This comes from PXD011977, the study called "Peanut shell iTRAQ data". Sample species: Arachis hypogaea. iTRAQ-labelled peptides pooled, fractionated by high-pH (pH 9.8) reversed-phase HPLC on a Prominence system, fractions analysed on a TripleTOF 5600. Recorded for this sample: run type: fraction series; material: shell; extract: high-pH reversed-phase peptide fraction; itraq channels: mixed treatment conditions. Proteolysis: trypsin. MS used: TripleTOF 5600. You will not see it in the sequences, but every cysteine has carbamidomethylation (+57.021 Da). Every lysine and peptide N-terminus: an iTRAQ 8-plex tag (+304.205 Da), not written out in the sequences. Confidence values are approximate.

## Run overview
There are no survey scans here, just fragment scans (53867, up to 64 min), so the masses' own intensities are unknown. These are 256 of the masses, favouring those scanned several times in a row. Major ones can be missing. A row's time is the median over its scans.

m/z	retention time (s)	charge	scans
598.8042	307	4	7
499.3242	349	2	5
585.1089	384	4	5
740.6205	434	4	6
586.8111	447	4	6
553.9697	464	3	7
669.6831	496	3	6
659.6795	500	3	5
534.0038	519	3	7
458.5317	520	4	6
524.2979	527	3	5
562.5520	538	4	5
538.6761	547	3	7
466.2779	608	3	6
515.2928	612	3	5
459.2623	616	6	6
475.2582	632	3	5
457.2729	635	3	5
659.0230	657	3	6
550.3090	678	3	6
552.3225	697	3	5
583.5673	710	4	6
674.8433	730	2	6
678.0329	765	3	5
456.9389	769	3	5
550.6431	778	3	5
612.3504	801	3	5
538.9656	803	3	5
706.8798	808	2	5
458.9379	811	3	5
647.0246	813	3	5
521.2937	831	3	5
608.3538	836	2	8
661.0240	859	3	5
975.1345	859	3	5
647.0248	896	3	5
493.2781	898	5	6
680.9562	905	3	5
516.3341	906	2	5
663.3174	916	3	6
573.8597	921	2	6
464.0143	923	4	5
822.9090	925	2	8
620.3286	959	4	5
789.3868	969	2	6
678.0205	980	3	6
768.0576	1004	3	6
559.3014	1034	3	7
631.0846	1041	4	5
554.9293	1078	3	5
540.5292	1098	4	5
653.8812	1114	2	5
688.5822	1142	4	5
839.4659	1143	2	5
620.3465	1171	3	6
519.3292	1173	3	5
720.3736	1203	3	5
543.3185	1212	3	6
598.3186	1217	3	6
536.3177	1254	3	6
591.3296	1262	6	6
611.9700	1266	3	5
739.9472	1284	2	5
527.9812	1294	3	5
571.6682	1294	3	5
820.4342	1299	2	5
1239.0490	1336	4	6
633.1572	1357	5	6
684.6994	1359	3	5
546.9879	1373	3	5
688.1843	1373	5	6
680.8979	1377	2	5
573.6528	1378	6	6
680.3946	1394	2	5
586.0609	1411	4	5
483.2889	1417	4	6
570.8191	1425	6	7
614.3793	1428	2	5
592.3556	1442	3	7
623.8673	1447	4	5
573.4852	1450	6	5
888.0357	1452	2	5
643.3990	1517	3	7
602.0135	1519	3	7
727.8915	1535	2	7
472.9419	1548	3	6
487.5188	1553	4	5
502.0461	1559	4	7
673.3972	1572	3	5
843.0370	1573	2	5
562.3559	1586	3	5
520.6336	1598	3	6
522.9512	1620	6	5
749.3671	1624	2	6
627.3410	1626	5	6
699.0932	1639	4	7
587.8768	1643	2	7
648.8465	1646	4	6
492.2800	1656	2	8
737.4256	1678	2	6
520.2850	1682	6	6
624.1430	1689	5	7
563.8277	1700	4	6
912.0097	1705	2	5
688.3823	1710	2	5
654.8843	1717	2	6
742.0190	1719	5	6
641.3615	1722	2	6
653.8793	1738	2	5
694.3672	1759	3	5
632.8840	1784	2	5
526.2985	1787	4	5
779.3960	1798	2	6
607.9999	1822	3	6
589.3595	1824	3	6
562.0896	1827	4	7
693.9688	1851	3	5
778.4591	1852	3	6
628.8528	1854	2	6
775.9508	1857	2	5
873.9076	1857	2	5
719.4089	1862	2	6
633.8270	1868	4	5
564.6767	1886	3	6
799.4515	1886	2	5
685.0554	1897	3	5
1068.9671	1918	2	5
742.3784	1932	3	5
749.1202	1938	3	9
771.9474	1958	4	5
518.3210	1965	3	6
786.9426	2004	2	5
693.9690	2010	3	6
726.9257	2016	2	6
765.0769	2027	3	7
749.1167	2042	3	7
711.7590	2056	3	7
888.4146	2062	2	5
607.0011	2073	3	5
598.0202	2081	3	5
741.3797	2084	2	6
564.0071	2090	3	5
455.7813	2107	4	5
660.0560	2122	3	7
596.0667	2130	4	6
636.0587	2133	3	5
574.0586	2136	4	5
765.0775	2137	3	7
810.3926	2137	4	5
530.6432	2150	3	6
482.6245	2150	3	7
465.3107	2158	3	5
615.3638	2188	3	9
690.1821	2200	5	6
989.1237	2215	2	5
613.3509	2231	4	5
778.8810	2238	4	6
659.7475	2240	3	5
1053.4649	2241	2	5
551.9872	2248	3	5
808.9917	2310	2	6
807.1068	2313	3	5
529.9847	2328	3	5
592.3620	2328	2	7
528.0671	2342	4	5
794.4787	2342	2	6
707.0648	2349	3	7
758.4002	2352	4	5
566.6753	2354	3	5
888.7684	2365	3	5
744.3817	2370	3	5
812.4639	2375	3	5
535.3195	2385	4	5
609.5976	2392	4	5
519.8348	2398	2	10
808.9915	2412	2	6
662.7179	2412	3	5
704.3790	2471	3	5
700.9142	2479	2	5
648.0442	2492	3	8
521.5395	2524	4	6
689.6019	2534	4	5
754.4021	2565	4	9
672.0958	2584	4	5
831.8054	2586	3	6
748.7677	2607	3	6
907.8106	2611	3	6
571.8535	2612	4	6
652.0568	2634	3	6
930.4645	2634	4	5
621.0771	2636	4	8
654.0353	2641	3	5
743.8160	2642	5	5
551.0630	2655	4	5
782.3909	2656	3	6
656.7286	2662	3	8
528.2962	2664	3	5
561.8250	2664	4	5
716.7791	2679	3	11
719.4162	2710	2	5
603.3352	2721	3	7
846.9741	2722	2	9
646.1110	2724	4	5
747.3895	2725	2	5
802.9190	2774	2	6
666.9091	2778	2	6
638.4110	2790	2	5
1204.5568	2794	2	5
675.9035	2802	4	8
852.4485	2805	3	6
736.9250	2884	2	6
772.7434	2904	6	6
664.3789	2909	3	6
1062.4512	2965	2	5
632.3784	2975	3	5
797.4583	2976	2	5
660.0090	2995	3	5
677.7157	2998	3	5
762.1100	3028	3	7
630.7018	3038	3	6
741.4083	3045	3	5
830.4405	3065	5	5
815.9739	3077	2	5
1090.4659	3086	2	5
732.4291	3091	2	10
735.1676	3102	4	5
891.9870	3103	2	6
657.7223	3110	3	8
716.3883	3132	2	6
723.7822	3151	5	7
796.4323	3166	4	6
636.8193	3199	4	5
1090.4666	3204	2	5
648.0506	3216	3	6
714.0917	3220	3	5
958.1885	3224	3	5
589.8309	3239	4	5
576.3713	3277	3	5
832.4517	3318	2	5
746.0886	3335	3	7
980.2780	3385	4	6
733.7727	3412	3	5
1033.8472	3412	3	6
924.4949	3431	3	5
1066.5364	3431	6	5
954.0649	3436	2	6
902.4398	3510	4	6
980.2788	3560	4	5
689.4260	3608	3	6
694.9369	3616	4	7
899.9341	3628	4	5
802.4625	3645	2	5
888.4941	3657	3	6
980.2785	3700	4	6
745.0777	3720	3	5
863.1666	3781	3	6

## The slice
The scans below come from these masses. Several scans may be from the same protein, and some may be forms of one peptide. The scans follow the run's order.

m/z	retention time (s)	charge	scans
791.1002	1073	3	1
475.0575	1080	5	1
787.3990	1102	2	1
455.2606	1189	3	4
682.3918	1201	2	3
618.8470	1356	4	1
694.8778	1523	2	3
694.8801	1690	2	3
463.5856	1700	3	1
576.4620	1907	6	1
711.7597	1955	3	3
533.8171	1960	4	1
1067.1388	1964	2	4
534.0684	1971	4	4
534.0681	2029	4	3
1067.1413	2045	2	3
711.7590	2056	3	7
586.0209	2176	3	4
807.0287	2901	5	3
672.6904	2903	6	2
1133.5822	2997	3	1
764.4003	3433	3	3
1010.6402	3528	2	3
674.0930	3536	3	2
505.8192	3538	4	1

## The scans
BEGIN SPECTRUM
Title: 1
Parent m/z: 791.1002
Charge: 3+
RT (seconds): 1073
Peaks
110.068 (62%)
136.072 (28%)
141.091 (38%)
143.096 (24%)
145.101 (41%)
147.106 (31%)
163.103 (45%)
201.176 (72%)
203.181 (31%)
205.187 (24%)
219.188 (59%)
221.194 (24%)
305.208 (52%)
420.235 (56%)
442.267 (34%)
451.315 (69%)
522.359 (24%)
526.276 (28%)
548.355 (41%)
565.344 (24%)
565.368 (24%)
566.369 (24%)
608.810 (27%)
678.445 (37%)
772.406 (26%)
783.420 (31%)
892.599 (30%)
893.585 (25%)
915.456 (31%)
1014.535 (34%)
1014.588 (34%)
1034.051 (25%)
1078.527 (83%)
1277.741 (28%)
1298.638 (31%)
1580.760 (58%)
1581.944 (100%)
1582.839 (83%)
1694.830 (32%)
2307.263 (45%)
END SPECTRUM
Best candidate: HM(ox)EGFGVHTYTLLNK - probable
From: Catalase (Ahy_A08g037744, A0A445BRP0)
Fragment annotation: 1078.527: b7, 451.315: y1, 1580.760: b11, 678.445: y3, 442.267: b1, 1014.535: b7-CH4SO, 1298.638: b9-H2O, 915.456: b6-CH4SO, 565.368: y2

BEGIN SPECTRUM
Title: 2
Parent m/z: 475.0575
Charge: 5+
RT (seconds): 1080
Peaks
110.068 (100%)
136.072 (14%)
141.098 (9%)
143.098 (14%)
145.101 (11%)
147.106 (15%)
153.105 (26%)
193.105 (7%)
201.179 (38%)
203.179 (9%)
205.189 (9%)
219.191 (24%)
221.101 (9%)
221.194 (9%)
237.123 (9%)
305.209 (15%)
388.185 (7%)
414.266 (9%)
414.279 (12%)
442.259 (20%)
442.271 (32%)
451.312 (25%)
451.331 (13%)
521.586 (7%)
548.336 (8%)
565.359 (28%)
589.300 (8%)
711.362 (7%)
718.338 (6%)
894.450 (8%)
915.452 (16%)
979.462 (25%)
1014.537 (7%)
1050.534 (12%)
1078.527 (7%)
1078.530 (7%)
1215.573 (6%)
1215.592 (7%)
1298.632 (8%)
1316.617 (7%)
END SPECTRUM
The same neutral mass as scan 1, in a different charge state and at about the same time. Shared peaks include scan 1's b1, b7, y1 and y2.
Best candidate: HM(ox)EGFGVHTYTLLNK - secure
From: Catalase (Ahy_A08g037744, A0A445BRP0)
Fragment annotation: 442.271: b1, 565.359: y2, 979.462: b6, 451.312: y1, 915.452: b6-CH4SO, 305.209: cleaved tag, 136.072: imm Y, 1050.534: a7, 414.279: a1, 589.300: b2, 1298.632: b9-H2O, 548.336: y2-NH3, 1316.617: b9, 1078.530: b7, 388.185: b4++, 1215.592: b8, 718.338: b3

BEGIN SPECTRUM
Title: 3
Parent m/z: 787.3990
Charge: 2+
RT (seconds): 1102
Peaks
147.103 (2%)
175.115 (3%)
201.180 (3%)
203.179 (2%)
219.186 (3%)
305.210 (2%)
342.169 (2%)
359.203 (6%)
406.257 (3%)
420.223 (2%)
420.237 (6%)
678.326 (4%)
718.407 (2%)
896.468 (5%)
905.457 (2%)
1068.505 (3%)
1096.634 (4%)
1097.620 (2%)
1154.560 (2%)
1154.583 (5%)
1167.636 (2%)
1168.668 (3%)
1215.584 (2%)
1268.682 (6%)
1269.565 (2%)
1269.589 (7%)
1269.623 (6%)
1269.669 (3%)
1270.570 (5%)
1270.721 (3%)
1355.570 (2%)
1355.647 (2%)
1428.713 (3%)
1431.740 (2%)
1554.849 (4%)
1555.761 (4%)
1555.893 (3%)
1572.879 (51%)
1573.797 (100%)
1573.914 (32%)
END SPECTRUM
Best candidate: DEEINYFPSR - probable
From: a variant or close relative of Catalase (Ahy_A08g037744, A0A445BRP0)
Fragment annotation: 420.237: b1, 359.203: y3, 896.468: y7, 678.326: b3, 1068.505: b6, 905.457: b5, 1154.560: y9, 1215.584: b7

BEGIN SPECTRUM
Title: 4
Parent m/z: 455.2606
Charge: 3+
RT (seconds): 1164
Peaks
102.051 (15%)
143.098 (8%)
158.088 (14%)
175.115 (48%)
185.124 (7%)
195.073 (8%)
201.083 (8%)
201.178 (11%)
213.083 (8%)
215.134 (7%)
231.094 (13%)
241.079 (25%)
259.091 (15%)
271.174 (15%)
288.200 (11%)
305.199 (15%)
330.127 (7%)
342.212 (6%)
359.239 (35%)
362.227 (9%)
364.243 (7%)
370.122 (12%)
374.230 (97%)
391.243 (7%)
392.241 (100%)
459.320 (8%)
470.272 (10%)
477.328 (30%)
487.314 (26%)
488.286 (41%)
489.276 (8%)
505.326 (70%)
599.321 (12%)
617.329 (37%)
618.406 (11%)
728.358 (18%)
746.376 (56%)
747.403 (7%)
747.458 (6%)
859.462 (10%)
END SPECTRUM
Best candidate: SLLEEEAIR - secure
From: Catalase (Ahy_A08g037744, A0A445BRP0)
Fragment annotation: 392.241: b1, 505.326: b2, 746.376: y6, 488.286: y4, 617.329: y5, 359.239: y3, 477.328: a2, 487.314: b2-H2O, 728.358: y6-H2O, 271.174: y2-NH3, 259.091: internal EE, 599.321: y5-H2O, 618.406: b3, 288.200: y2, 859.462: y7, 470.272: y4-H2O, 364.243: a1, 330.127: internal EEA, 342.212: y3-NH3, 747.458: b4

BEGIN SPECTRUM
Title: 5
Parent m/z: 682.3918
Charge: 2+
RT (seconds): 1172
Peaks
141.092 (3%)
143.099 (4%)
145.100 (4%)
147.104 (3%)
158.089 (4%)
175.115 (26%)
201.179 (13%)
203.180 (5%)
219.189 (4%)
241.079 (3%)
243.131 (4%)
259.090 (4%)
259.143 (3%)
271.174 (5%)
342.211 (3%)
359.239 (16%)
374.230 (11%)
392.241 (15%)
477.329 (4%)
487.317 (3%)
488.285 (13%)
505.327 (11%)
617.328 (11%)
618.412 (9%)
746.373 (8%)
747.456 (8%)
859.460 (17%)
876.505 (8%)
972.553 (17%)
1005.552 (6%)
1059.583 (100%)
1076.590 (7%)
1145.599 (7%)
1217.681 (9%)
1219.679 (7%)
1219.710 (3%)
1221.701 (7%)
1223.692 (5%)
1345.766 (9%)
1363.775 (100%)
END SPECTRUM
Same neutral mass as scan 4, in a different charge state and at about the same time. Recurring here: that scan's b2, b3, b4, y3, y4, y5, y6 and y7.
Best candidate: SLLEEEAIR - secure
From: Catalase (Ahy_A08g037744, A0A445BRP0)
Fragment annotation: 1363.775: precursor, 972.553: y8, 859.460: y7, 359.239: y3, 392.241: b1, 488.285: y4, 617.328: y5, 505.327: b2, 618.412: b3, 876.505: b5, 746.373: y6, 747.456: b4, 1076.590: b7, 1005.552: b6, 271.174: y2-NH3, 477.329: a2, 487.317: b2-H2O, 342.211: y3-NH3

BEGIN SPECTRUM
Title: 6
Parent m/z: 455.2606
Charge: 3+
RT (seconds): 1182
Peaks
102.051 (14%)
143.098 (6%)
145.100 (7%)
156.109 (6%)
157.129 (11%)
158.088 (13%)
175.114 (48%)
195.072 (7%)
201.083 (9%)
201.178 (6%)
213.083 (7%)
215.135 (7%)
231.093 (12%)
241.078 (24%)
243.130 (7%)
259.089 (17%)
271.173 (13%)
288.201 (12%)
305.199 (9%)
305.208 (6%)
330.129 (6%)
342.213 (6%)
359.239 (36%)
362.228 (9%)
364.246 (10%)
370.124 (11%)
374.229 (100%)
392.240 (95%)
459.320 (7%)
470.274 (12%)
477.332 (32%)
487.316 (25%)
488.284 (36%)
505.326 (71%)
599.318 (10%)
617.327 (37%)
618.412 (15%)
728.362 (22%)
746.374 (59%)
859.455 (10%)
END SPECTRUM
The same precursor as scan 4 and at about the same time. The peaks in common include that scan's b2, b3, y2, y3, y4, y5, y6 and y7.
Best candidate: SLLEEEAIR - secure
From: Catalase (Ahy_A08g037744, A0A445BRP0)
Fragment annotation: 392.240: b1, 505.326: b2, 746.374: y6, 617.327: y5, 488.284: y4, 359.239: y3, 477.332: a2, 487.316: b2-H2O, 728.362: y6-H2O, 618.412: b3, 271.173: y2-NH3, 288.201: y2, 470.274: y4-H2O, 859.455: y7, 364.246: a1, 599.318: y5-H2O, 342.213: y3-NH3, 330.129: internal EEA

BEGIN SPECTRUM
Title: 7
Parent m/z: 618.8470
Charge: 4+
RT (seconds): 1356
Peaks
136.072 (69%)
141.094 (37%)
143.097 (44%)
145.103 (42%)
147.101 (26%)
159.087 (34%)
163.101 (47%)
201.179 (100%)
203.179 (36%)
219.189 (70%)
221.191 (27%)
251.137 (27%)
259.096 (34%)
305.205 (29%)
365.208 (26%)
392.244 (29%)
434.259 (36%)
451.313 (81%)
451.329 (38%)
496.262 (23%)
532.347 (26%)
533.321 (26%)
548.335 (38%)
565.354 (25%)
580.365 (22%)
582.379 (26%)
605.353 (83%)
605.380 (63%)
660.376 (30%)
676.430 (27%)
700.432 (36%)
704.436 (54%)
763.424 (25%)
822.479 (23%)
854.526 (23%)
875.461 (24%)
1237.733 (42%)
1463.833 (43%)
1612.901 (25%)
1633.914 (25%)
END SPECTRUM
Best candidate: SGVGVASMGVMRPELVM(ox)K - uncertain; or SGVGVASM(ox)GVMRPELVMK - outside chance; or SGVGVASMGVM(ox)RPELVMK - outside chance
Positional isomers that this scan does not fully resolve.
From: V-type proton ATPase proteolipid subunit (Ahy_A07g035609, A0A444Z9B4)
Fragment annotation for the first candidate: 605.353: b4, 451.313: y1, 704.436: b5, 548.335: b3, 392.244: b1, 676.430: a5, 1633.914: y12-CH4SO

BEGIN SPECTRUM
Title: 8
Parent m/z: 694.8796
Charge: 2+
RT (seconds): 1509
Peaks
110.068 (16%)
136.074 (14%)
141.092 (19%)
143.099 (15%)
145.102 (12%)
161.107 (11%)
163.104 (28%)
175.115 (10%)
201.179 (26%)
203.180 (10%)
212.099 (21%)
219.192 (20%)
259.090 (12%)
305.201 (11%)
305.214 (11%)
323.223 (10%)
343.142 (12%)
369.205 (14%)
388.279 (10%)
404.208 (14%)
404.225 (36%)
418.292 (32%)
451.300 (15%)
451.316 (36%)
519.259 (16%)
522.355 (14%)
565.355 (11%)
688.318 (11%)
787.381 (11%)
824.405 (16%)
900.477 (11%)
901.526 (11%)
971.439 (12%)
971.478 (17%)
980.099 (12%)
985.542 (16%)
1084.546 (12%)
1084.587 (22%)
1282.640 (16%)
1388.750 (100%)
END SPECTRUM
Best candidate: IFAYADTQR - secure
From: Catalase (Ahy_A08g037744, A0A445BRP0)
Fragment annotation: 1388.750: precursor, 404.225: y3, 418.292: b1, 519.259: y4, 985.542: b6, 824.405: y7, 136.074: imm Y, 971.439: y8, 305.214: cleaved tag, 565.355: b2

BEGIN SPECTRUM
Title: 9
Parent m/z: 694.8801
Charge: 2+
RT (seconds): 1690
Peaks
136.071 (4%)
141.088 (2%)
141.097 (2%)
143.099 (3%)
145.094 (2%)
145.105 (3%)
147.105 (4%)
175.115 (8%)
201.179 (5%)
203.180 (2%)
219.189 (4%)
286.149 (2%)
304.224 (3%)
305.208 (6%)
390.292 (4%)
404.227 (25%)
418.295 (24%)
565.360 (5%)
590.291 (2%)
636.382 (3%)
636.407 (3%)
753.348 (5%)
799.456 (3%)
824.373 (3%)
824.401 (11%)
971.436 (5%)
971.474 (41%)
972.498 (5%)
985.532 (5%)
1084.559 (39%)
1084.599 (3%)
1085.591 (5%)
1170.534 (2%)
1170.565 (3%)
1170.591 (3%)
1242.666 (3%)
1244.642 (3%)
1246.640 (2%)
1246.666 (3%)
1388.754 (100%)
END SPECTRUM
Same precursor as scan 8, but 3 min later. The peaks in common include that scan's b1, b2, b6, y3 and y7.
Best candidate: IFAYADTQR - secure
From: Catalase (Ahy_A08g037744, A0A445BRP0)
Fragment annotation: 1388.754: precursor, 971.474: y8, 404.227: y3, 418.295: b1, 824.401: y7, 753.348: y6, 565.360: b2, 985.532: b6, 636.407: b3, 799.456: b4, 286.149: y2-NH3, 590.291: y5

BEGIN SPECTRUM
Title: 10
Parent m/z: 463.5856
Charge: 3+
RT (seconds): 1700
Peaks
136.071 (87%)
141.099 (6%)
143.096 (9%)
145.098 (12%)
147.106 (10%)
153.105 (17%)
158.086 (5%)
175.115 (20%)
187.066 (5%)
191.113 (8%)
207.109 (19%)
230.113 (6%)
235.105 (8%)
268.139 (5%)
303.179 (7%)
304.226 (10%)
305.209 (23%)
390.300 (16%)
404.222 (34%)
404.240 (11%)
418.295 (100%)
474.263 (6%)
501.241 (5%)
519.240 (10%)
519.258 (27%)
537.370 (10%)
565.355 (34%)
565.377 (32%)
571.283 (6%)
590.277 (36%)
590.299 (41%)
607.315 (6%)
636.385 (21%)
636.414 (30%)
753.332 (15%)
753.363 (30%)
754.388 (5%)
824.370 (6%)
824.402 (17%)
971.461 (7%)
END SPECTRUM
Same neutral mass as scan 8, at another charge, but 3 min later. Recurring here: that scan's b1, b2, y3, y4, y7 and y8.
Best candidate: IFAYADTQR - secure
From: Catalase (Ahy_A08g037744, A0A445BRP0)
Fragment annotation: 418.295: b1, 590.299: y5, 565.355: b2, 404.222: y3, 753.363: y6, 636.414: b3, 519.258: y4, 824.402: y7, 390.300: a1, 537.370: a2, 971.461: y8, 303.179: y2, 230.113: internal TQ, 501.241: y4-H2O

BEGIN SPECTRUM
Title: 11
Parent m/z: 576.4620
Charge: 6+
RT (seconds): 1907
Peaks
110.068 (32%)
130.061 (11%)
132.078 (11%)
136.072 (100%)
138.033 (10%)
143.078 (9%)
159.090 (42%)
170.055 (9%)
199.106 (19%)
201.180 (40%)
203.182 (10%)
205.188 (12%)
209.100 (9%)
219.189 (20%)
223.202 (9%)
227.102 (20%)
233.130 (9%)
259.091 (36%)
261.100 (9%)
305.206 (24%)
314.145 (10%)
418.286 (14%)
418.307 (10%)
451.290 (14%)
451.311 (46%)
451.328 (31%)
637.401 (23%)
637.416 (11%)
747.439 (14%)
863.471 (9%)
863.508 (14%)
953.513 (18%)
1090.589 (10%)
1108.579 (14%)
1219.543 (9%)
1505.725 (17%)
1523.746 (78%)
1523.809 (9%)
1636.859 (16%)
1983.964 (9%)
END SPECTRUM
Best candidate: IGGTNHSHATQDLYDSIAAGNYPEWK - probable
From: Catalase (Ahy_A08g037744, A0A445BRP0)
Fragment annotation: 1523.746: b12, 451.311: y1, 159.090: imm W, 637.401: y2, 953.513: b7-H2O, 1505.725: b12-H2O, 1636.859: b13, 747.439: b5, 863.508: y4, 1108.579: b8, 1090.589: b8-H2O, 418.307: b1, 314.145: internal AAGN, 1983.964: b16-H2O

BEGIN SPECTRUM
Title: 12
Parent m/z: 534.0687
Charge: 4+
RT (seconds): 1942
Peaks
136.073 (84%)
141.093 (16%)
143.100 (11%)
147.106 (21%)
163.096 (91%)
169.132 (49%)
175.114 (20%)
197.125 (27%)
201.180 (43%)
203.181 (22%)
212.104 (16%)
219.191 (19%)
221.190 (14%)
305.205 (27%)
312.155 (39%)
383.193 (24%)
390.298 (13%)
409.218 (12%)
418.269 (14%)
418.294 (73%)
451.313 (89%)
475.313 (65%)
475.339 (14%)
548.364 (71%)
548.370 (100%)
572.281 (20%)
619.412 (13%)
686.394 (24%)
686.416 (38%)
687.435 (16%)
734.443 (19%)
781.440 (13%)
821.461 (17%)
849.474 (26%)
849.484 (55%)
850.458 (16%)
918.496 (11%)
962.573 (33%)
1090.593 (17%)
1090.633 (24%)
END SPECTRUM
Best candidate: LGPNYLQIPVN(deam)APK - favoured; or LGPNYLQLPVN(deam)APK - outside chance
I/L variants: identical fragment masses.
From: Catalase (Ahy_A08g037744, A0A445BRP0)
Fragment annotation for the first candidate: 548.370: y2, 451.313: y1, 136.073: imm Y, 418.294: b1, 475.313: b2, 312.155: internal PVN(deam), 686.416: b4, 962.573: b6, 849.474: b5, 1090.633: b7, 383.193: internal PVN(deam)A, 734.443: y4, 821.461: y12-NH3++, 212.104: internal PN, 390.298: a1, 781.440: y11++, 619.412: y3

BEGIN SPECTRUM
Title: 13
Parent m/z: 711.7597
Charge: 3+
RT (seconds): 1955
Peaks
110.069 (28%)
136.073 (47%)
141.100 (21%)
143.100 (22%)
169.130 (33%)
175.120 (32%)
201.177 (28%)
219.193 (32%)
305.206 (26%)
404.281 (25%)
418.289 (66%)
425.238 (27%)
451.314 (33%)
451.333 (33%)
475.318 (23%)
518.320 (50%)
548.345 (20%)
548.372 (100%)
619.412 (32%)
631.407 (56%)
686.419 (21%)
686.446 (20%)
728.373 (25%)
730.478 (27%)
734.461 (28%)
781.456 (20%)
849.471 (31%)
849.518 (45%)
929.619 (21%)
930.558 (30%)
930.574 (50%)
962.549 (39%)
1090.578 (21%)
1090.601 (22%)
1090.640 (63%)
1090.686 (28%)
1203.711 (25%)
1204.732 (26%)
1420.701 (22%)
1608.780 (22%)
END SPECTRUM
Best candidate: LGPNYLQIPVN(deam)APK - favoured; or LGPNYLQLPVN(deam)APK - outside chance
I/L variants: identical fragment masses.
From: Catalase (Ahy_A08g037744, A0A445BRP0)
Fragment annotation for the first candidate: 548.372: y2, 418.289: b1, 136.073: imm Y, 962.549: b6, 451.314: y1, 619.412: y3, 849.471: b5, 930.558: y6, 425.238: internal IPVN(deam), 1203.711: b8, 475.318: b2, 1090.601: b7, 686.419: b4, 781.456: y11++

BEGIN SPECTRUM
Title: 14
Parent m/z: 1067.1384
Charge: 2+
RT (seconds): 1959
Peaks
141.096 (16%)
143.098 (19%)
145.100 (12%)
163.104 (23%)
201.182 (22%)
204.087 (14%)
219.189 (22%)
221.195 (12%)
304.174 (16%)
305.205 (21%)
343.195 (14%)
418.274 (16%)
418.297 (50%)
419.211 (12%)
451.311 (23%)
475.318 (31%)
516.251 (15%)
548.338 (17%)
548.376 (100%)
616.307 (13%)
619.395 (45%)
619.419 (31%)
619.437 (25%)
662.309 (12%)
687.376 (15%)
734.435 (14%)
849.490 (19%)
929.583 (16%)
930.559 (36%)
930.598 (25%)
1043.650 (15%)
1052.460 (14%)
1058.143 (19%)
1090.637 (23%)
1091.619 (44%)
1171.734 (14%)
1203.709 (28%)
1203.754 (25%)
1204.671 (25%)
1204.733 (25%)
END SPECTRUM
Best candidate: LGPNYLQIPVN(deam)APK - favoured; or LGPNYLQLPVN(deam)APK - outside chance
I/L variants: identical fragment masses.
From: Catalase (Ahy_A08g037744, A0A445BRP0)
Fragment annotation for the first candidate: 548.376: y2, 418.297: b1, 930.559: y6, 619.419: y3, 475.318: b2, 1203.709: b8, 1090.637: b7, 451.311: y1, 849.490: b5, 1058.143: precursor-H2O++, 1043.650: y7, 734.435: y4

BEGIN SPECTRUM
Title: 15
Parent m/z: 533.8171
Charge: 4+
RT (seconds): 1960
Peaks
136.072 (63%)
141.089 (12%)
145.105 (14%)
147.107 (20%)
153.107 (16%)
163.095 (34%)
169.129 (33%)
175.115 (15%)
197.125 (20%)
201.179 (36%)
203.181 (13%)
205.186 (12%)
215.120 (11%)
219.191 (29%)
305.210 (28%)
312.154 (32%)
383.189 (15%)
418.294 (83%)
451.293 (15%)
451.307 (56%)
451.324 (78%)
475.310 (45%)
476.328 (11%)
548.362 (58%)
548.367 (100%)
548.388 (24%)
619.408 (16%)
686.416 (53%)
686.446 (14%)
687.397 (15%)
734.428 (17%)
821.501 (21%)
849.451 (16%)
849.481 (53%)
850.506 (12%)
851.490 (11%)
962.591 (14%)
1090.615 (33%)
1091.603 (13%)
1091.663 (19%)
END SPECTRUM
Best candidate: LGPNYLQIPVNAPK - favoured; or LGPNYLQLPVNAPK - outside chance
I/L variants: identical fragment masses.
From: Catalase (Ahy_A08g037744, A0A445BRP0)
Fragment annotation for the first candidate: 548.367: y2, 418.294: b1, 451.324: y1, 849.481: b5, 686.416: b4, 475.310: b2, 1090.615: b7, 305.210: cleaved tag, 619.408: y3

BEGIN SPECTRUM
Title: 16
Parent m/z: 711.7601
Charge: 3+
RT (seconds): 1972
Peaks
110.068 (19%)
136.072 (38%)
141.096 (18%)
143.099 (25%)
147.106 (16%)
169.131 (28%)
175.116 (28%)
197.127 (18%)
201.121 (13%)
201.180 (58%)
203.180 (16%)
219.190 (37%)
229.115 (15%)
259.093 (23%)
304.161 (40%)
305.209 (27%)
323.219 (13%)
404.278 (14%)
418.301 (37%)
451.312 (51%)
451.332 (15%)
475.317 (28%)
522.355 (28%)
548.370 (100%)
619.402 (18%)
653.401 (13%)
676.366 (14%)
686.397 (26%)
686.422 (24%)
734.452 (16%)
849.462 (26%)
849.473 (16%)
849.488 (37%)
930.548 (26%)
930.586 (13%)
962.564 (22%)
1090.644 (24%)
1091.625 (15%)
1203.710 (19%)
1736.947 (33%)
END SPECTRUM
Best candidate: LGPNYLQLPVN(deam)APK - probable
From: Catalase (Ahy_A08g037744, A0A445BRP0)
Fragment annotation: 548.370: y2, 451.312: y1, 418.301: b1, 475.317: b2, 305.209: cleaved tag, 930.548: y6, 686.422: b4, 962.564: b6, 1203.710: b8, 619.402: y3, 849.473: b5

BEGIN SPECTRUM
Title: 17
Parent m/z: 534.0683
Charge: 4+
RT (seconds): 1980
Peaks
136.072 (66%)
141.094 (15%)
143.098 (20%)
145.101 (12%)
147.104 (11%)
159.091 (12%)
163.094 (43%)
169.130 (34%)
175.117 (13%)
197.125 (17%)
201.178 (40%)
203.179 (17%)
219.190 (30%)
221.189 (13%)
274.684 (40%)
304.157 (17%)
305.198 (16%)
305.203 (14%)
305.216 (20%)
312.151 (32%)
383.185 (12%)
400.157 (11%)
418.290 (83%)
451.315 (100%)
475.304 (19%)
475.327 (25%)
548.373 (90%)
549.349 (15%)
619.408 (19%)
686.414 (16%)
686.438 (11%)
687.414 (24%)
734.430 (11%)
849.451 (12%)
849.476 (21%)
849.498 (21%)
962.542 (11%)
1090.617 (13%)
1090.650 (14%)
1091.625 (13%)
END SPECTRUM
Best candidate: LGPNYLQIPVN(deam)APK - favoured; or LGPNYLQLPVN(deam)APK - outside chance
I/L variants: identical fragment masses.
From: Catalase (Ahy_A08g037744, A0A445BRP0)
Fragment annotation for the first candidate: 451.315: y1, 548.373: y2, 418.290: b1, 274.684: y2++, 475.327: b2, 849.476: b5, 619.408: y3, 686.414: b4, 1091.625: b7 13C, 1090.617: b7, 734.430: y4, 962.542: b6

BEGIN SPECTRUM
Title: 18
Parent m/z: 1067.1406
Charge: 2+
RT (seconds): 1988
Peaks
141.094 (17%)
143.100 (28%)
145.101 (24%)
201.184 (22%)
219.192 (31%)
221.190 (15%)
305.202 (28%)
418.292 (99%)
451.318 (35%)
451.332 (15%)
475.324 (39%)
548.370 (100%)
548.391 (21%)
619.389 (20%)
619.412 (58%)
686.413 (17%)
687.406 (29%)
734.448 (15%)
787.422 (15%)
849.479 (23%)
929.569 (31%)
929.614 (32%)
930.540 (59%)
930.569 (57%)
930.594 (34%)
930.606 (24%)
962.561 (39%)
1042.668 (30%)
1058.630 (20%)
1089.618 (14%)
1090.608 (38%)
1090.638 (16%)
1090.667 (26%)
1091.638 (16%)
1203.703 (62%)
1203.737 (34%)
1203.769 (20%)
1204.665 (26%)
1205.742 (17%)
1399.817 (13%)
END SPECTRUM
Best candidate: LGPNYLQIPVN(deam)APK - uncertain; or LGPNYLQLPVNAPK with an M+1 precursor - outside chance; or LGPNYLQLPVN(deam)APK - outside chance
From: Catalase (Ahy_A08g037744, A0A445BRP0)
Fragment annotation for the first candidate: 548.370: y2, 418.292: b1, 1203.703: b8, 619.412: y3, 930.569: y6, 475.324: b2, 962.561: b6, 1090.608: b7, 451.318: y1, 849.479: b5, 1058.630: precursor-NH3++, 686.413: b4, 734.448: y4, 1399.817: b10

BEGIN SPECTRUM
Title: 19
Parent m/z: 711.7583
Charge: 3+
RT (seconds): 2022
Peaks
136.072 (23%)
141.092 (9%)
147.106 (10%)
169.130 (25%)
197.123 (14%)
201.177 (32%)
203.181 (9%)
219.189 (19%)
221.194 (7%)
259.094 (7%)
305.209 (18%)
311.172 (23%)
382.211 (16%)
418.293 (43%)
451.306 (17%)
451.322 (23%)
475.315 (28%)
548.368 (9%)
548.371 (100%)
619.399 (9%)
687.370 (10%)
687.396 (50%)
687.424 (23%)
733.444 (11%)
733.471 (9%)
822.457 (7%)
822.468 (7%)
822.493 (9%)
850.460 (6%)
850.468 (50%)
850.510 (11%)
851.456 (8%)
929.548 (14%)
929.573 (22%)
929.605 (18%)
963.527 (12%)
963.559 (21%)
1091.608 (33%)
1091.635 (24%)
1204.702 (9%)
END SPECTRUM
Best candidate: LGPN(deam)YLQIPVNAPK - favoured; or LGPN(deam)YLQLPVNAPK - outside chance
I/L variants: identical fragment masses.
From: Catalase (Ahy_A08g037744, A0A445BRP0)
Fragment annotation for the first candidate: 548.371: y2, 687.396: b4, 418.293: b1, 1091.608: b7, 475.315: b2, 451.322: y1, 311.172: internal PVN, 929.573: y6, 963.559: b6, 382.211: internal PVNA, 733.444: y4, 619.399: y3, 1204.702: b8, 822.468: a5, 850.460: b5

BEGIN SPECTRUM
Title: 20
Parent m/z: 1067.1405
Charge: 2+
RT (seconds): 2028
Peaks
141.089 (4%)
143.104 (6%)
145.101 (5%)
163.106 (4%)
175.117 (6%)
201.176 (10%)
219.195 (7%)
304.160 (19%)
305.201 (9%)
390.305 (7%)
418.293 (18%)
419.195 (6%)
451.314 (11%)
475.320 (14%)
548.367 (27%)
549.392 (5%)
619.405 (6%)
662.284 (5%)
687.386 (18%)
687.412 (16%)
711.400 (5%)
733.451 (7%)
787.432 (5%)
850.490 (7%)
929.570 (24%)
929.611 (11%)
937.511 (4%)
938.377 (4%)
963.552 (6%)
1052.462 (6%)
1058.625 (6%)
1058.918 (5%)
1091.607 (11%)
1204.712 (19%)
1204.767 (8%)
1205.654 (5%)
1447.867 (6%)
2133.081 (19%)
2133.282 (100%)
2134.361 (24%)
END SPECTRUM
Best candidate: LGPN(deam)YLQIPVNAPK - favoured; or LGPN(deam)YLQLPVNAPK - outside chance
I/L variants: identical fragment masses.
From: Catalase (Ahy_A08g037744, A0A445BRP0)
Fragment annotation for the first candidate: 548.367: y2, 929.570: y6, 1204.712: b8, 687.386: b4, 418.293: b1, 475.320: b2, 1091.607: b7, 451.314: y1, 390.305: a1, 733.451: y4, 619.405: y3, 963.552: b6, 1058.625: precursor-NH3++

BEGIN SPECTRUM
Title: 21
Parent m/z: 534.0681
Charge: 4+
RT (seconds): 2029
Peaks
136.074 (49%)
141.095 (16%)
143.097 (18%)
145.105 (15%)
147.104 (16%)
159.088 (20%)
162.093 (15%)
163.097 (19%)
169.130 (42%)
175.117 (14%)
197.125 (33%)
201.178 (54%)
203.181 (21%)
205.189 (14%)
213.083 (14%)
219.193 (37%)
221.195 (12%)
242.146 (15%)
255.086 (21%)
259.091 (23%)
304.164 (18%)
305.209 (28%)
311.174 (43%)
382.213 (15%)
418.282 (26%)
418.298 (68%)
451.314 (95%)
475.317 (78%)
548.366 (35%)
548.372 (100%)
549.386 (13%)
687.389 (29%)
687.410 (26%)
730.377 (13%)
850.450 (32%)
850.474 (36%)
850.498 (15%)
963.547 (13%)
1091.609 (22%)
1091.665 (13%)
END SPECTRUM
Best candidate: LGPN(deam)YLQIPVNAPK - favoured; or LGPN(deam)YLQLPVNAPK - outside chance
I/L variants: identical fragment masses.
From: Catalase (Ahy_A08g037744, A0A445BRP0)
Fragment annotation for the first candidate: 548.372: y2, 451.314: y1, 475.317: b2, 418.298: b1, 136.074: imm Y, 311.174: internal PVN, 850.450: b5, 687.389: b4, 1091.609: b7, 963.547: b6, 730.377: internal PN(deam)YLQI

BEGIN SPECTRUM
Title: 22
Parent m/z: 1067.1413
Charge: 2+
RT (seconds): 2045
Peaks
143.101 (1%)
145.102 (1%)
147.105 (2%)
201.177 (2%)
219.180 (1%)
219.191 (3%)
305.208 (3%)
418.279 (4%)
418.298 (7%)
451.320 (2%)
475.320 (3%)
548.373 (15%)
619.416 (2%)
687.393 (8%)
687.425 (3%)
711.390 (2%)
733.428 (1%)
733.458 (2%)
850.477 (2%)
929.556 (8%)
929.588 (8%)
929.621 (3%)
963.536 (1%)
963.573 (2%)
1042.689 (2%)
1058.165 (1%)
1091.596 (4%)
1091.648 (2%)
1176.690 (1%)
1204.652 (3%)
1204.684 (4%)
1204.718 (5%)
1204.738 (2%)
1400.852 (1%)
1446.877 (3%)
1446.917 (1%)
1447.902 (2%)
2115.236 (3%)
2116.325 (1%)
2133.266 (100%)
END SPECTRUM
Best candidate: LGPN(deam)YLQIPVNAPK - favoured; or LGPN(deam)YLQLPVNAPK - outside chance
I/L variants: identical fragment masses.
From: Catalase (Ahy_A08g037744, A0A445BRP0)
Fragment annotation for the first candidate: 2133.266: precursor, 548.373: y2, 929.588: y6, 687.393: b4, 418.298: b1, 1204.684: b8, 1091.596: b7, 475.320: b2, 1446.877: y10, 850.477: b5, 451.320: y1, 619.416: y3, 733.458: y4, 963.536: b6, 1176.690: a8

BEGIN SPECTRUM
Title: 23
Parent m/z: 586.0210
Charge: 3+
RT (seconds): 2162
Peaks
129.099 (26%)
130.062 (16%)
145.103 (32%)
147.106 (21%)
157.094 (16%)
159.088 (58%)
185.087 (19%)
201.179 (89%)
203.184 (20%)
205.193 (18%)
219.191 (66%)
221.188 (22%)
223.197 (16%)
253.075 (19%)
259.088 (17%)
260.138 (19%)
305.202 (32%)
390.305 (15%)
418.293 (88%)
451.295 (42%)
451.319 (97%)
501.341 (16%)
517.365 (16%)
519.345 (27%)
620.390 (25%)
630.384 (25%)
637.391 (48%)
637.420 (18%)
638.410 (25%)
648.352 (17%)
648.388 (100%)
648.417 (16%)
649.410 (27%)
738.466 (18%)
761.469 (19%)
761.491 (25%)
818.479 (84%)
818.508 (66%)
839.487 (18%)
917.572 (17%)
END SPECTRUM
Best candidate: LTELGVTTWK - secure
From: (S)-ureidoglycine aminohydrolase cupin domain-containing protein (Ahy_A05g023864, A0A445D4R0)
Fragment annotation: 648.388: b3, 451.319: y1, 418.293: b1, 818.479: b5, 637.391: y2, 519.345: b2, 620.390: a3, 630.384: b3-H2O, 761.469: b4, 839.487: y4, 917.572: b6, 501.341: b2-H2O, 390.305: a1

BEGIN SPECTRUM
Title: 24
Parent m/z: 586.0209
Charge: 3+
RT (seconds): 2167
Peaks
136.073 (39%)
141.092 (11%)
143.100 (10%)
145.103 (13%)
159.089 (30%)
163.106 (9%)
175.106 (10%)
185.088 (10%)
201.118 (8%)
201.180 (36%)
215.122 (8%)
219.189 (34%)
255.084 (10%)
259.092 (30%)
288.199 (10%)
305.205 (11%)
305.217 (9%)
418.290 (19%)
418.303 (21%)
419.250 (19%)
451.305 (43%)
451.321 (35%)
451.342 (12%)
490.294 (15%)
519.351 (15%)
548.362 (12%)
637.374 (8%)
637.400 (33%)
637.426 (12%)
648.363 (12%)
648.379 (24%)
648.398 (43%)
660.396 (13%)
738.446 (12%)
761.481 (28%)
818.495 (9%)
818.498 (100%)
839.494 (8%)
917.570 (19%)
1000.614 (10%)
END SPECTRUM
The same precursor as scan 23 and at about the same time. Recurring here: scan 23's b2, b3, b4, b5, b6, y1, y2 and y4.
Best candidate: LTELGVTTWK - secure
From: (S)-ureidoglycine aminohydrolase cupin domain-containing protein (Ahy_A05g023864, A0A445D4R0)
Fragment annotation: 451.321: y1, 637.400: y2, 761.481: b4, 648.379: b3, 418.303: b1, 917.570: b6, 519.351: b2, 738.446: y3, 1000.614: b7-H2O, 305.217: cleaved tag, 818.495: b5, 839.494: y4

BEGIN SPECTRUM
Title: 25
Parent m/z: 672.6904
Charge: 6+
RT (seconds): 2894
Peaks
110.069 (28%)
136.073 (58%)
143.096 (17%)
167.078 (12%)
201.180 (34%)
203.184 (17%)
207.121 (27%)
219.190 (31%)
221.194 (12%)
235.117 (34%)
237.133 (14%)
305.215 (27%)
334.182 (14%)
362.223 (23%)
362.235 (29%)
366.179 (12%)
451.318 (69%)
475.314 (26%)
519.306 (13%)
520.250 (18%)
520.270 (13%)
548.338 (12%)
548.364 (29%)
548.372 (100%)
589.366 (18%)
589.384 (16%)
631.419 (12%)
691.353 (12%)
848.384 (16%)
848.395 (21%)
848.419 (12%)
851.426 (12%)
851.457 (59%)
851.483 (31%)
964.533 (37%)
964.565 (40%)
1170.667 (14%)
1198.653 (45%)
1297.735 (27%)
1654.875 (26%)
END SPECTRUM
Best candidate: GINFDLPHVIEDAPSYPGVEHVGGDMFVSVPK - probable
From: caffeate O-methyltransferase (Ahy_A10g048910, A0A445B683)
Fragment annotation: 548.372: y2, 451.318: y1, 851.457: b5, 136.073: imm Y, 1198.653: b8, 964.533: b6, 235.117: internal PH, 362.235: b1, 110.069: imm H, 305.215: cleaved tag, 1297.735: b9, 475.314: b2, 1654.875: b12, 589.366: b3, 520.250: internal PGVEH, 237.133: internal HV, 366.179: internal VEH

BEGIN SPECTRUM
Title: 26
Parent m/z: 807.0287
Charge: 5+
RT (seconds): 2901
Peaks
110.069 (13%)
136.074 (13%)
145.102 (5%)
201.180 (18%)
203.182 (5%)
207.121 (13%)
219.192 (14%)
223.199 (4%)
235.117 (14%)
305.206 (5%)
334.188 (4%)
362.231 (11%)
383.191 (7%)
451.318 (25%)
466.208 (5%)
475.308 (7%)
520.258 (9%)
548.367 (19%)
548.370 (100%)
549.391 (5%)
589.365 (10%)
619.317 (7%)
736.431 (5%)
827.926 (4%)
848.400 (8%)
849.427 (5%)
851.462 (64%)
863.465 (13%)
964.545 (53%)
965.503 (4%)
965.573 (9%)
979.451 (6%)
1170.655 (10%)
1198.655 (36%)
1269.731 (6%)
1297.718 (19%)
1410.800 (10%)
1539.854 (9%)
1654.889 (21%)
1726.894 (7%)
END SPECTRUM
The same neutral mass as scan 25, in a different charge state and at about the same time. Recurring here: scan 25's b3, b5, b6, b8, b9, b12, y1 and y2.
Best candidate: GINFDLPHVIEDAPSYPGVEHVGGDMFVSVPK - probable
From: caffeate O-methyltransferase (Ahy_A10g048910, A0A445B683)
Fragment annotation: 548.370: y2, 851.462: b5, 964.545: b6, 1198.655: b8, 451.318: y1, 1654.889: b12, 1297.718: b9, 110.069: imm H, 136.074: imm Y, 863.465: b13++, 362.231: b1, 1410.800: b10, 1170.655: a8, 589.365: b3, 1539.854: b11, 383.191: internal PGVE, 619.317: internal PGVEHV, 1269.731: a9, 736.431: b4, 334.188: internal PHV, 827.926: b12++

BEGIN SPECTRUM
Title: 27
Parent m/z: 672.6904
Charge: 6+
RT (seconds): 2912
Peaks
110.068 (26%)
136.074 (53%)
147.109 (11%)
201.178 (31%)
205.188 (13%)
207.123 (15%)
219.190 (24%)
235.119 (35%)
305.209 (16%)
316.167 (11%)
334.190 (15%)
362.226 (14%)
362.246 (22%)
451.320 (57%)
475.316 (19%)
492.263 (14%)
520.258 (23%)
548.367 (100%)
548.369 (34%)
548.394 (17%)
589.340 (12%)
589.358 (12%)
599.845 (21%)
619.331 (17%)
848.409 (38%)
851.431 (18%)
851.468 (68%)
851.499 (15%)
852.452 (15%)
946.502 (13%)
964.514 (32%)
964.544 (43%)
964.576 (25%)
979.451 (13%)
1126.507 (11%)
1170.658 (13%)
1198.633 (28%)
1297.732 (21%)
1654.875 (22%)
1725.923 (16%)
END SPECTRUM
Same precursor as scan 25 and at about the same time. The peaks in common include scan 25's b3, b5, b6, b8, b9, b12, y1 and y2.
Best candidate: GINFDLPHVIEDAPSYPGVEHVGGDMFVSVPK - probable
From: caffeate O-methyltransferase (Ahy_A10g048910, A0A445B683)
Fragment annotation: 851.468: b5, 451.320: y1, 136.074: imm Y, 964.544: b6, 548.369: y2, 1198.633: b8, 1654.875: b12, 1297.732: b9, 475.316: b2, 1725.923: b13, 334.190: internal PHV, 1170.658: a8, 946.502: b15-H2O++, 589.358: b3

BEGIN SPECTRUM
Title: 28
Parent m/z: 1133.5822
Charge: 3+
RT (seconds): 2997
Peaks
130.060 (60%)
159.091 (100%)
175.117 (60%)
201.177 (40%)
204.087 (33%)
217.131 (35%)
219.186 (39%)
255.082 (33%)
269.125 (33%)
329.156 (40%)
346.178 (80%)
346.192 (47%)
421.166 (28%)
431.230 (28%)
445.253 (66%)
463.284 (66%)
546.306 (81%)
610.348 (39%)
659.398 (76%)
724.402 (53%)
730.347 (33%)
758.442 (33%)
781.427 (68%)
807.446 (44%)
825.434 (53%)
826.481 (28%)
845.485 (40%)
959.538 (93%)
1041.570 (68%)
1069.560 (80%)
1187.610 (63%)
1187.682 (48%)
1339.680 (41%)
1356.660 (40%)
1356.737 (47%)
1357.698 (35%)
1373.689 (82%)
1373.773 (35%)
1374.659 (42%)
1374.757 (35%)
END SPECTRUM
Best candidate: SAFNTPFWTTNSGNPVWNNNSVLTVGNR - secure
From: Catalase (Ahy_A08g037744, A0A445BRP0)
Fragment annotation: 159.091: imm W, 959.538: y9, 1373.689: y12, 546.306: y5, 1069.560: b7, 346.178: y3, 1041.570: a7, 463.284: b2, 445.253: y4, 1187.610: y11, 175.117: y1, 724.402: b4, 825.434: b5, 807.446: b5-H2O, 1339.680: b9-NH3, 329.156: y3-NH3, 845.485: y8, 1356.660: y12-NH3, 610.348: b3, 269.125: internal GNP, 758.442: y7

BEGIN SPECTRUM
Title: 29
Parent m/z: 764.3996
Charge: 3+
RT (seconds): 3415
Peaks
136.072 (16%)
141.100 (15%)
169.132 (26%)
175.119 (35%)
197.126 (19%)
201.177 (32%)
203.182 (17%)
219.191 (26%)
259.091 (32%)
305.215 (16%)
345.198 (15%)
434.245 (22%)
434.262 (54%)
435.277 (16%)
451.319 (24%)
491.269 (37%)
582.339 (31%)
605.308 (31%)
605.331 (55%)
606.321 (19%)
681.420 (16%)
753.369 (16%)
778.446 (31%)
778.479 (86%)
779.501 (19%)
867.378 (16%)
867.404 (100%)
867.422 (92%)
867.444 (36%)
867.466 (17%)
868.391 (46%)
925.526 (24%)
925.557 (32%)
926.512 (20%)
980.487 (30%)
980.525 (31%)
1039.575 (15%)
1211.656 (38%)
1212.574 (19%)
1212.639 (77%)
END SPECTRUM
Best candidate: EGNFDLVGNNFP(ox)VFFVR - outside chance
From: a variant or close relative of Catalase (Ahy_A08g037744, A0A445BRP0), if the peptide is right
Fragment annotation: 867.422: b5, 1212.639: y10, 434.262: b1, 491.269: b2, 175.119: y1, 605.308: b3, 980.487: b6, 305.215: cleaved tag

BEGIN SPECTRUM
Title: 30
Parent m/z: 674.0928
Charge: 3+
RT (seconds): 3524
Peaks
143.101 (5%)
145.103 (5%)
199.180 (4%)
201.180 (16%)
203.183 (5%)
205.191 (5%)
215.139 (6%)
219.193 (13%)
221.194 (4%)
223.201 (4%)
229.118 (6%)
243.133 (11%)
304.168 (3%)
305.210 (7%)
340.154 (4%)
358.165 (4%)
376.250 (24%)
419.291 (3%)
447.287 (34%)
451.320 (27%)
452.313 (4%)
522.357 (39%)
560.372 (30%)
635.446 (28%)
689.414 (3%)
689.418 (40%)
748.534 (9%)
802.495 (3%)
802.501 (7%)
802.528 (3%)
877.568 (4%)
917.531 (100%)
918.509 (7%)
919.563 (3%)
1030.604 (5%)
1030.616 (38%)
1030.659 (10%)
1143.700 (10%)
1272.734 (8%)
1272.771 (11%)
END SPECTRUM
Best candidate: AAIELDLLEIIAK - secure
From: caffeate O-methyltransferase (Ahy_A10g048910, A0A445B683)
Fragment annotation: 917.531: b6, 522.357: y2, 447.287: b2, 560.372: b3, 635.446: y3, 451.320: y1, 376.250: b1, 243.133: internal IE, 1143.700: b8, 748.534: y4, 1272.734: b9, 229.118: internal LD, 215.139: internal IE-CO, 1030.604: b7, 877.568: y5, 419.291: a2, 689.414: b4, 802.495: b5

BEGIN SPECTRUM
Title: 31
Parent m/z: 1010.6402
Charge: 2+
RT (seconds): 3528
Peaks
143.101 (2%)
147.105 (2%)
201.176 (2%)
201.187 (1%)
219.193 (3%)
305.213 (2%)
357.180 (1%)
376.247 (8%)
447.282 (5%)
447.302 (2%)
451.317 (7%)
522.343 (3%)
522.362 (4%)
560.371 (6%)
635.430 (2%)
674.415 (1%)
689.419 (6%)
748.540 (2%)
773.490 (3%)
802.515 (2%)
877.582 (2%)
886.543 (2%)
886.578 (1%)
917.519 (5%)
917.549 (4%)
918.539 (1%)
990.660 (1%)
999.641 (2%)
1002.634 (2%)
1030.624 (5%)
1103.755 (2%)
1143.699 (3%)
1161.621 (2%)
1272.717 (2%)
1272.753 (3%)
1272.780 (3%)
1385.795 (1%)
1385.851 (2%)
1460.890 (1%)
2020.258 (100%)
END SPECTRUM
Same neutral mass as scan 30, at another charge and at about the same time. Shared peaks include that scan's b4, b6, b7, b8, b9, y1, y2 and y5.
Best candidate: AAIELDLLEIIAK - secure
From: caffeate O-methyltransferase (Ahy_A10g048910, A0A445B683)
Fragment annotation: 2020.258: precursor, 376.247: b1, 451.317: y1, 560.371: b3, 689.419: b4, 1030.624: b7, 447.282: b2, 917.519: b6, 522.362: y2, 1272.753: b9, 1143.699: b8, 305.213: cleaved tag, 635.430: y3, 877.582: y5, 1103.755: y7, 990.660: y6, 1460.890: y10, 1385.795: b10

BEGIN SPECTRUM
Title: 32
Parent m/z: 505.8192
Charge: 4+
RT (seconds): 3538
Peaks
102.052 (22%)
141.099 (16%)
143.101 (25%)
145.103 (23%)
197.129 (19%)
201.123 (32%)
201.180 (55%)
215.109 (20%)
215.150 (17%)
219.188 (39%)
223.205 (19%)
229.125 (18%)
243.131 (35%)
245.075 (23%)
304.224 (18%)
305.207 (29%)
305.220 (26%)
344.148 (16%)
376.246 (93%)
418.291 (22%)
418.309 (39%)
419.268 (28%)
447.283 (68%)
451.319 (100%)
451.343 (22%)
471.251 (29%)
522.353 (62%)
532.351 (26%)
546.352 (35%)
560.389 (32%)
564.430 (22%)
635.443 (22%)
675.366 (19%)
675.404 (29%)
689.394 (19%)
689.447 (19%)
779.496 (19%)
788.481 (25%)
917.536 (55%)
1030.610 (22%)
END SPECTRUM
Same neutral mass as scan 30, in a different charge state and at about the same time. Recurring here: that scan's b1, b2, b6, b7, y1, y2 and y3.
Best candidate: AAIELDLLEIIAK - secure
From: caffeate O-methyltransferase (Ahy_A10g048910, A0A445B683)
Fragment annotation: 451.319: y1, 376.246: b1, 447.283: b2, 522.353: y2, 917.536: b6, 635.443: y3, 1030.610: b7

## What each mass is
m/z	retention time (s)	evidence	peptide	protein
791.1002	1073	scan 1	HM(ox)EGFGVHTYTLLNK	Catalase (A0A445BRP0)
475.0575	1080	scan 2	HM(ox)EGFGVHTYTLLNK	Catalase (A0A445BRP0)
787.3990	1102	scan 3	DEEINYFPSR	a variant or close relative of Catalase (A0A445BRP0)
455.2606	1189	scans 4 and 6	SLLEEEAIR	Catalase (A0A445BRP0)
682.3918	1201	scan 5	SLLEEEAIR	Catalase (A0A445BRP0)
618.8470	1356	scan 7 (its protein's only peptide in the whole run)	SGVGVASMGVMRPELVM(ox)K (site uncertain)	V-type proton ATPase proteolipid subunit (A0A444Z9B4) (rests on one peptide)
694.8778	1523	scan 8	IFAYADTQR	Catalase (A0A445BRP0)
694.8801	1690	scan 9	IFAYADTQR	Catalase (A0A445BRP0)
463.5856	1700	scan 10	IFAYADTQR	Catalase (A0A445BRP0)
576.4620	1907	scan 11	IGGTNHSHATQDLYDSIAAGNYPEWK	Catalase (A0A445BRP0)
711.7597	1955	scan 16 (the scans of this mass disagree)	LGPNYLQLPVN(deam)APK	Catalase (A0A445BRP0)
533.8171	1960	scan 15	LGPNYLQIPVNAPK (I or L uncertain)	Catalase (A0A445BRP0)
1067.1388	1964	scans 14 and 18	LGPNYLQIPVN(deam)APK (I or L uncertain)	Catalase (A0A445BRP0)
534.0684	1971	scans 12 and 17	LGPNYLQIPVN(deam)APK (I or L uncertain)	Catalase (A0A445BRP0)
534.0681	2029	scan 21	LGPN(deam)YLQIPVNAPK (I or L uncertain)	Catalase (A0A445BRP0)
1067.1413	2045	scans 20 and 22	LGPN(deam)YLQIPVNAPK (I or L uncertain)	Catalase (A0A445BRP0)
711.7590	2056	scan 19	LGPN(deam)YLQIPVNAPK (I or L uncertain)	Catalase (A0A445BRP0)
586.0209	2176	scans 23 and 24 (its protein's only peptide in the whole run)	LTELGVTTWK	(S)-ureidoglycine aminohydrolase cupin domain-containing protein (A0A445D4R0) (rests on one peptide)
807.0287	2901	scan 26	GINFDLPHVIEDAPSYPGVEHVGGDMFVSVPK	caffeate O-methyltransferase (A0A445B683)
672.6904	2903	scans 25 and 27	GINFDLPHVIEDAPSYPGVEHVGGDMFVSVPK	caffeate O-methyltransferase (A0A445B683)
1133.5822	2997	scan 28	SAFNTPFWTTNSGNPVWNNNSVLTVGNR	Catalase (A0A445BRP0)
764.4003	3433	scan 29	EGNFDLVGNNFP(ox)VFFVR (only a guess)	a variant or close relative of Catalase (A0A445BRP0), if the peptide is right
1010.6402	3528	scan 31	AAIELDLLEIIAK	caffeate O-methyltransferase (A0A445B683)
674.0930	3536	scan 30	AAIELDLLEIIAK	caffeate O-methyltransferase (A0A445B683)
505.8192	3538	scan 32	AAIELDLLEIIAK	caffeate O-methyltransferase (A0A445B683)

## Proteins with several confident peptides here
- Scans 1, 2, 3, 4, 5, 6, 8, 9, 10, 11, 12, 13, 14, 15, 16, 17, 18, 19, 20, 21, 22 and 28: 8 peptides of Catalase (Ahy_A08g037744, A0A445BRP0) or of its close relatives. Scan 29 may belong here too.
- Scans 25, 26, 27, 30, 31 and 32: 2 peptides of caffeate O-methyltransferase (Ahy_A10g048910, A0A445B683). These scans cover residues 38-50 and 227-258 of its 365 residues.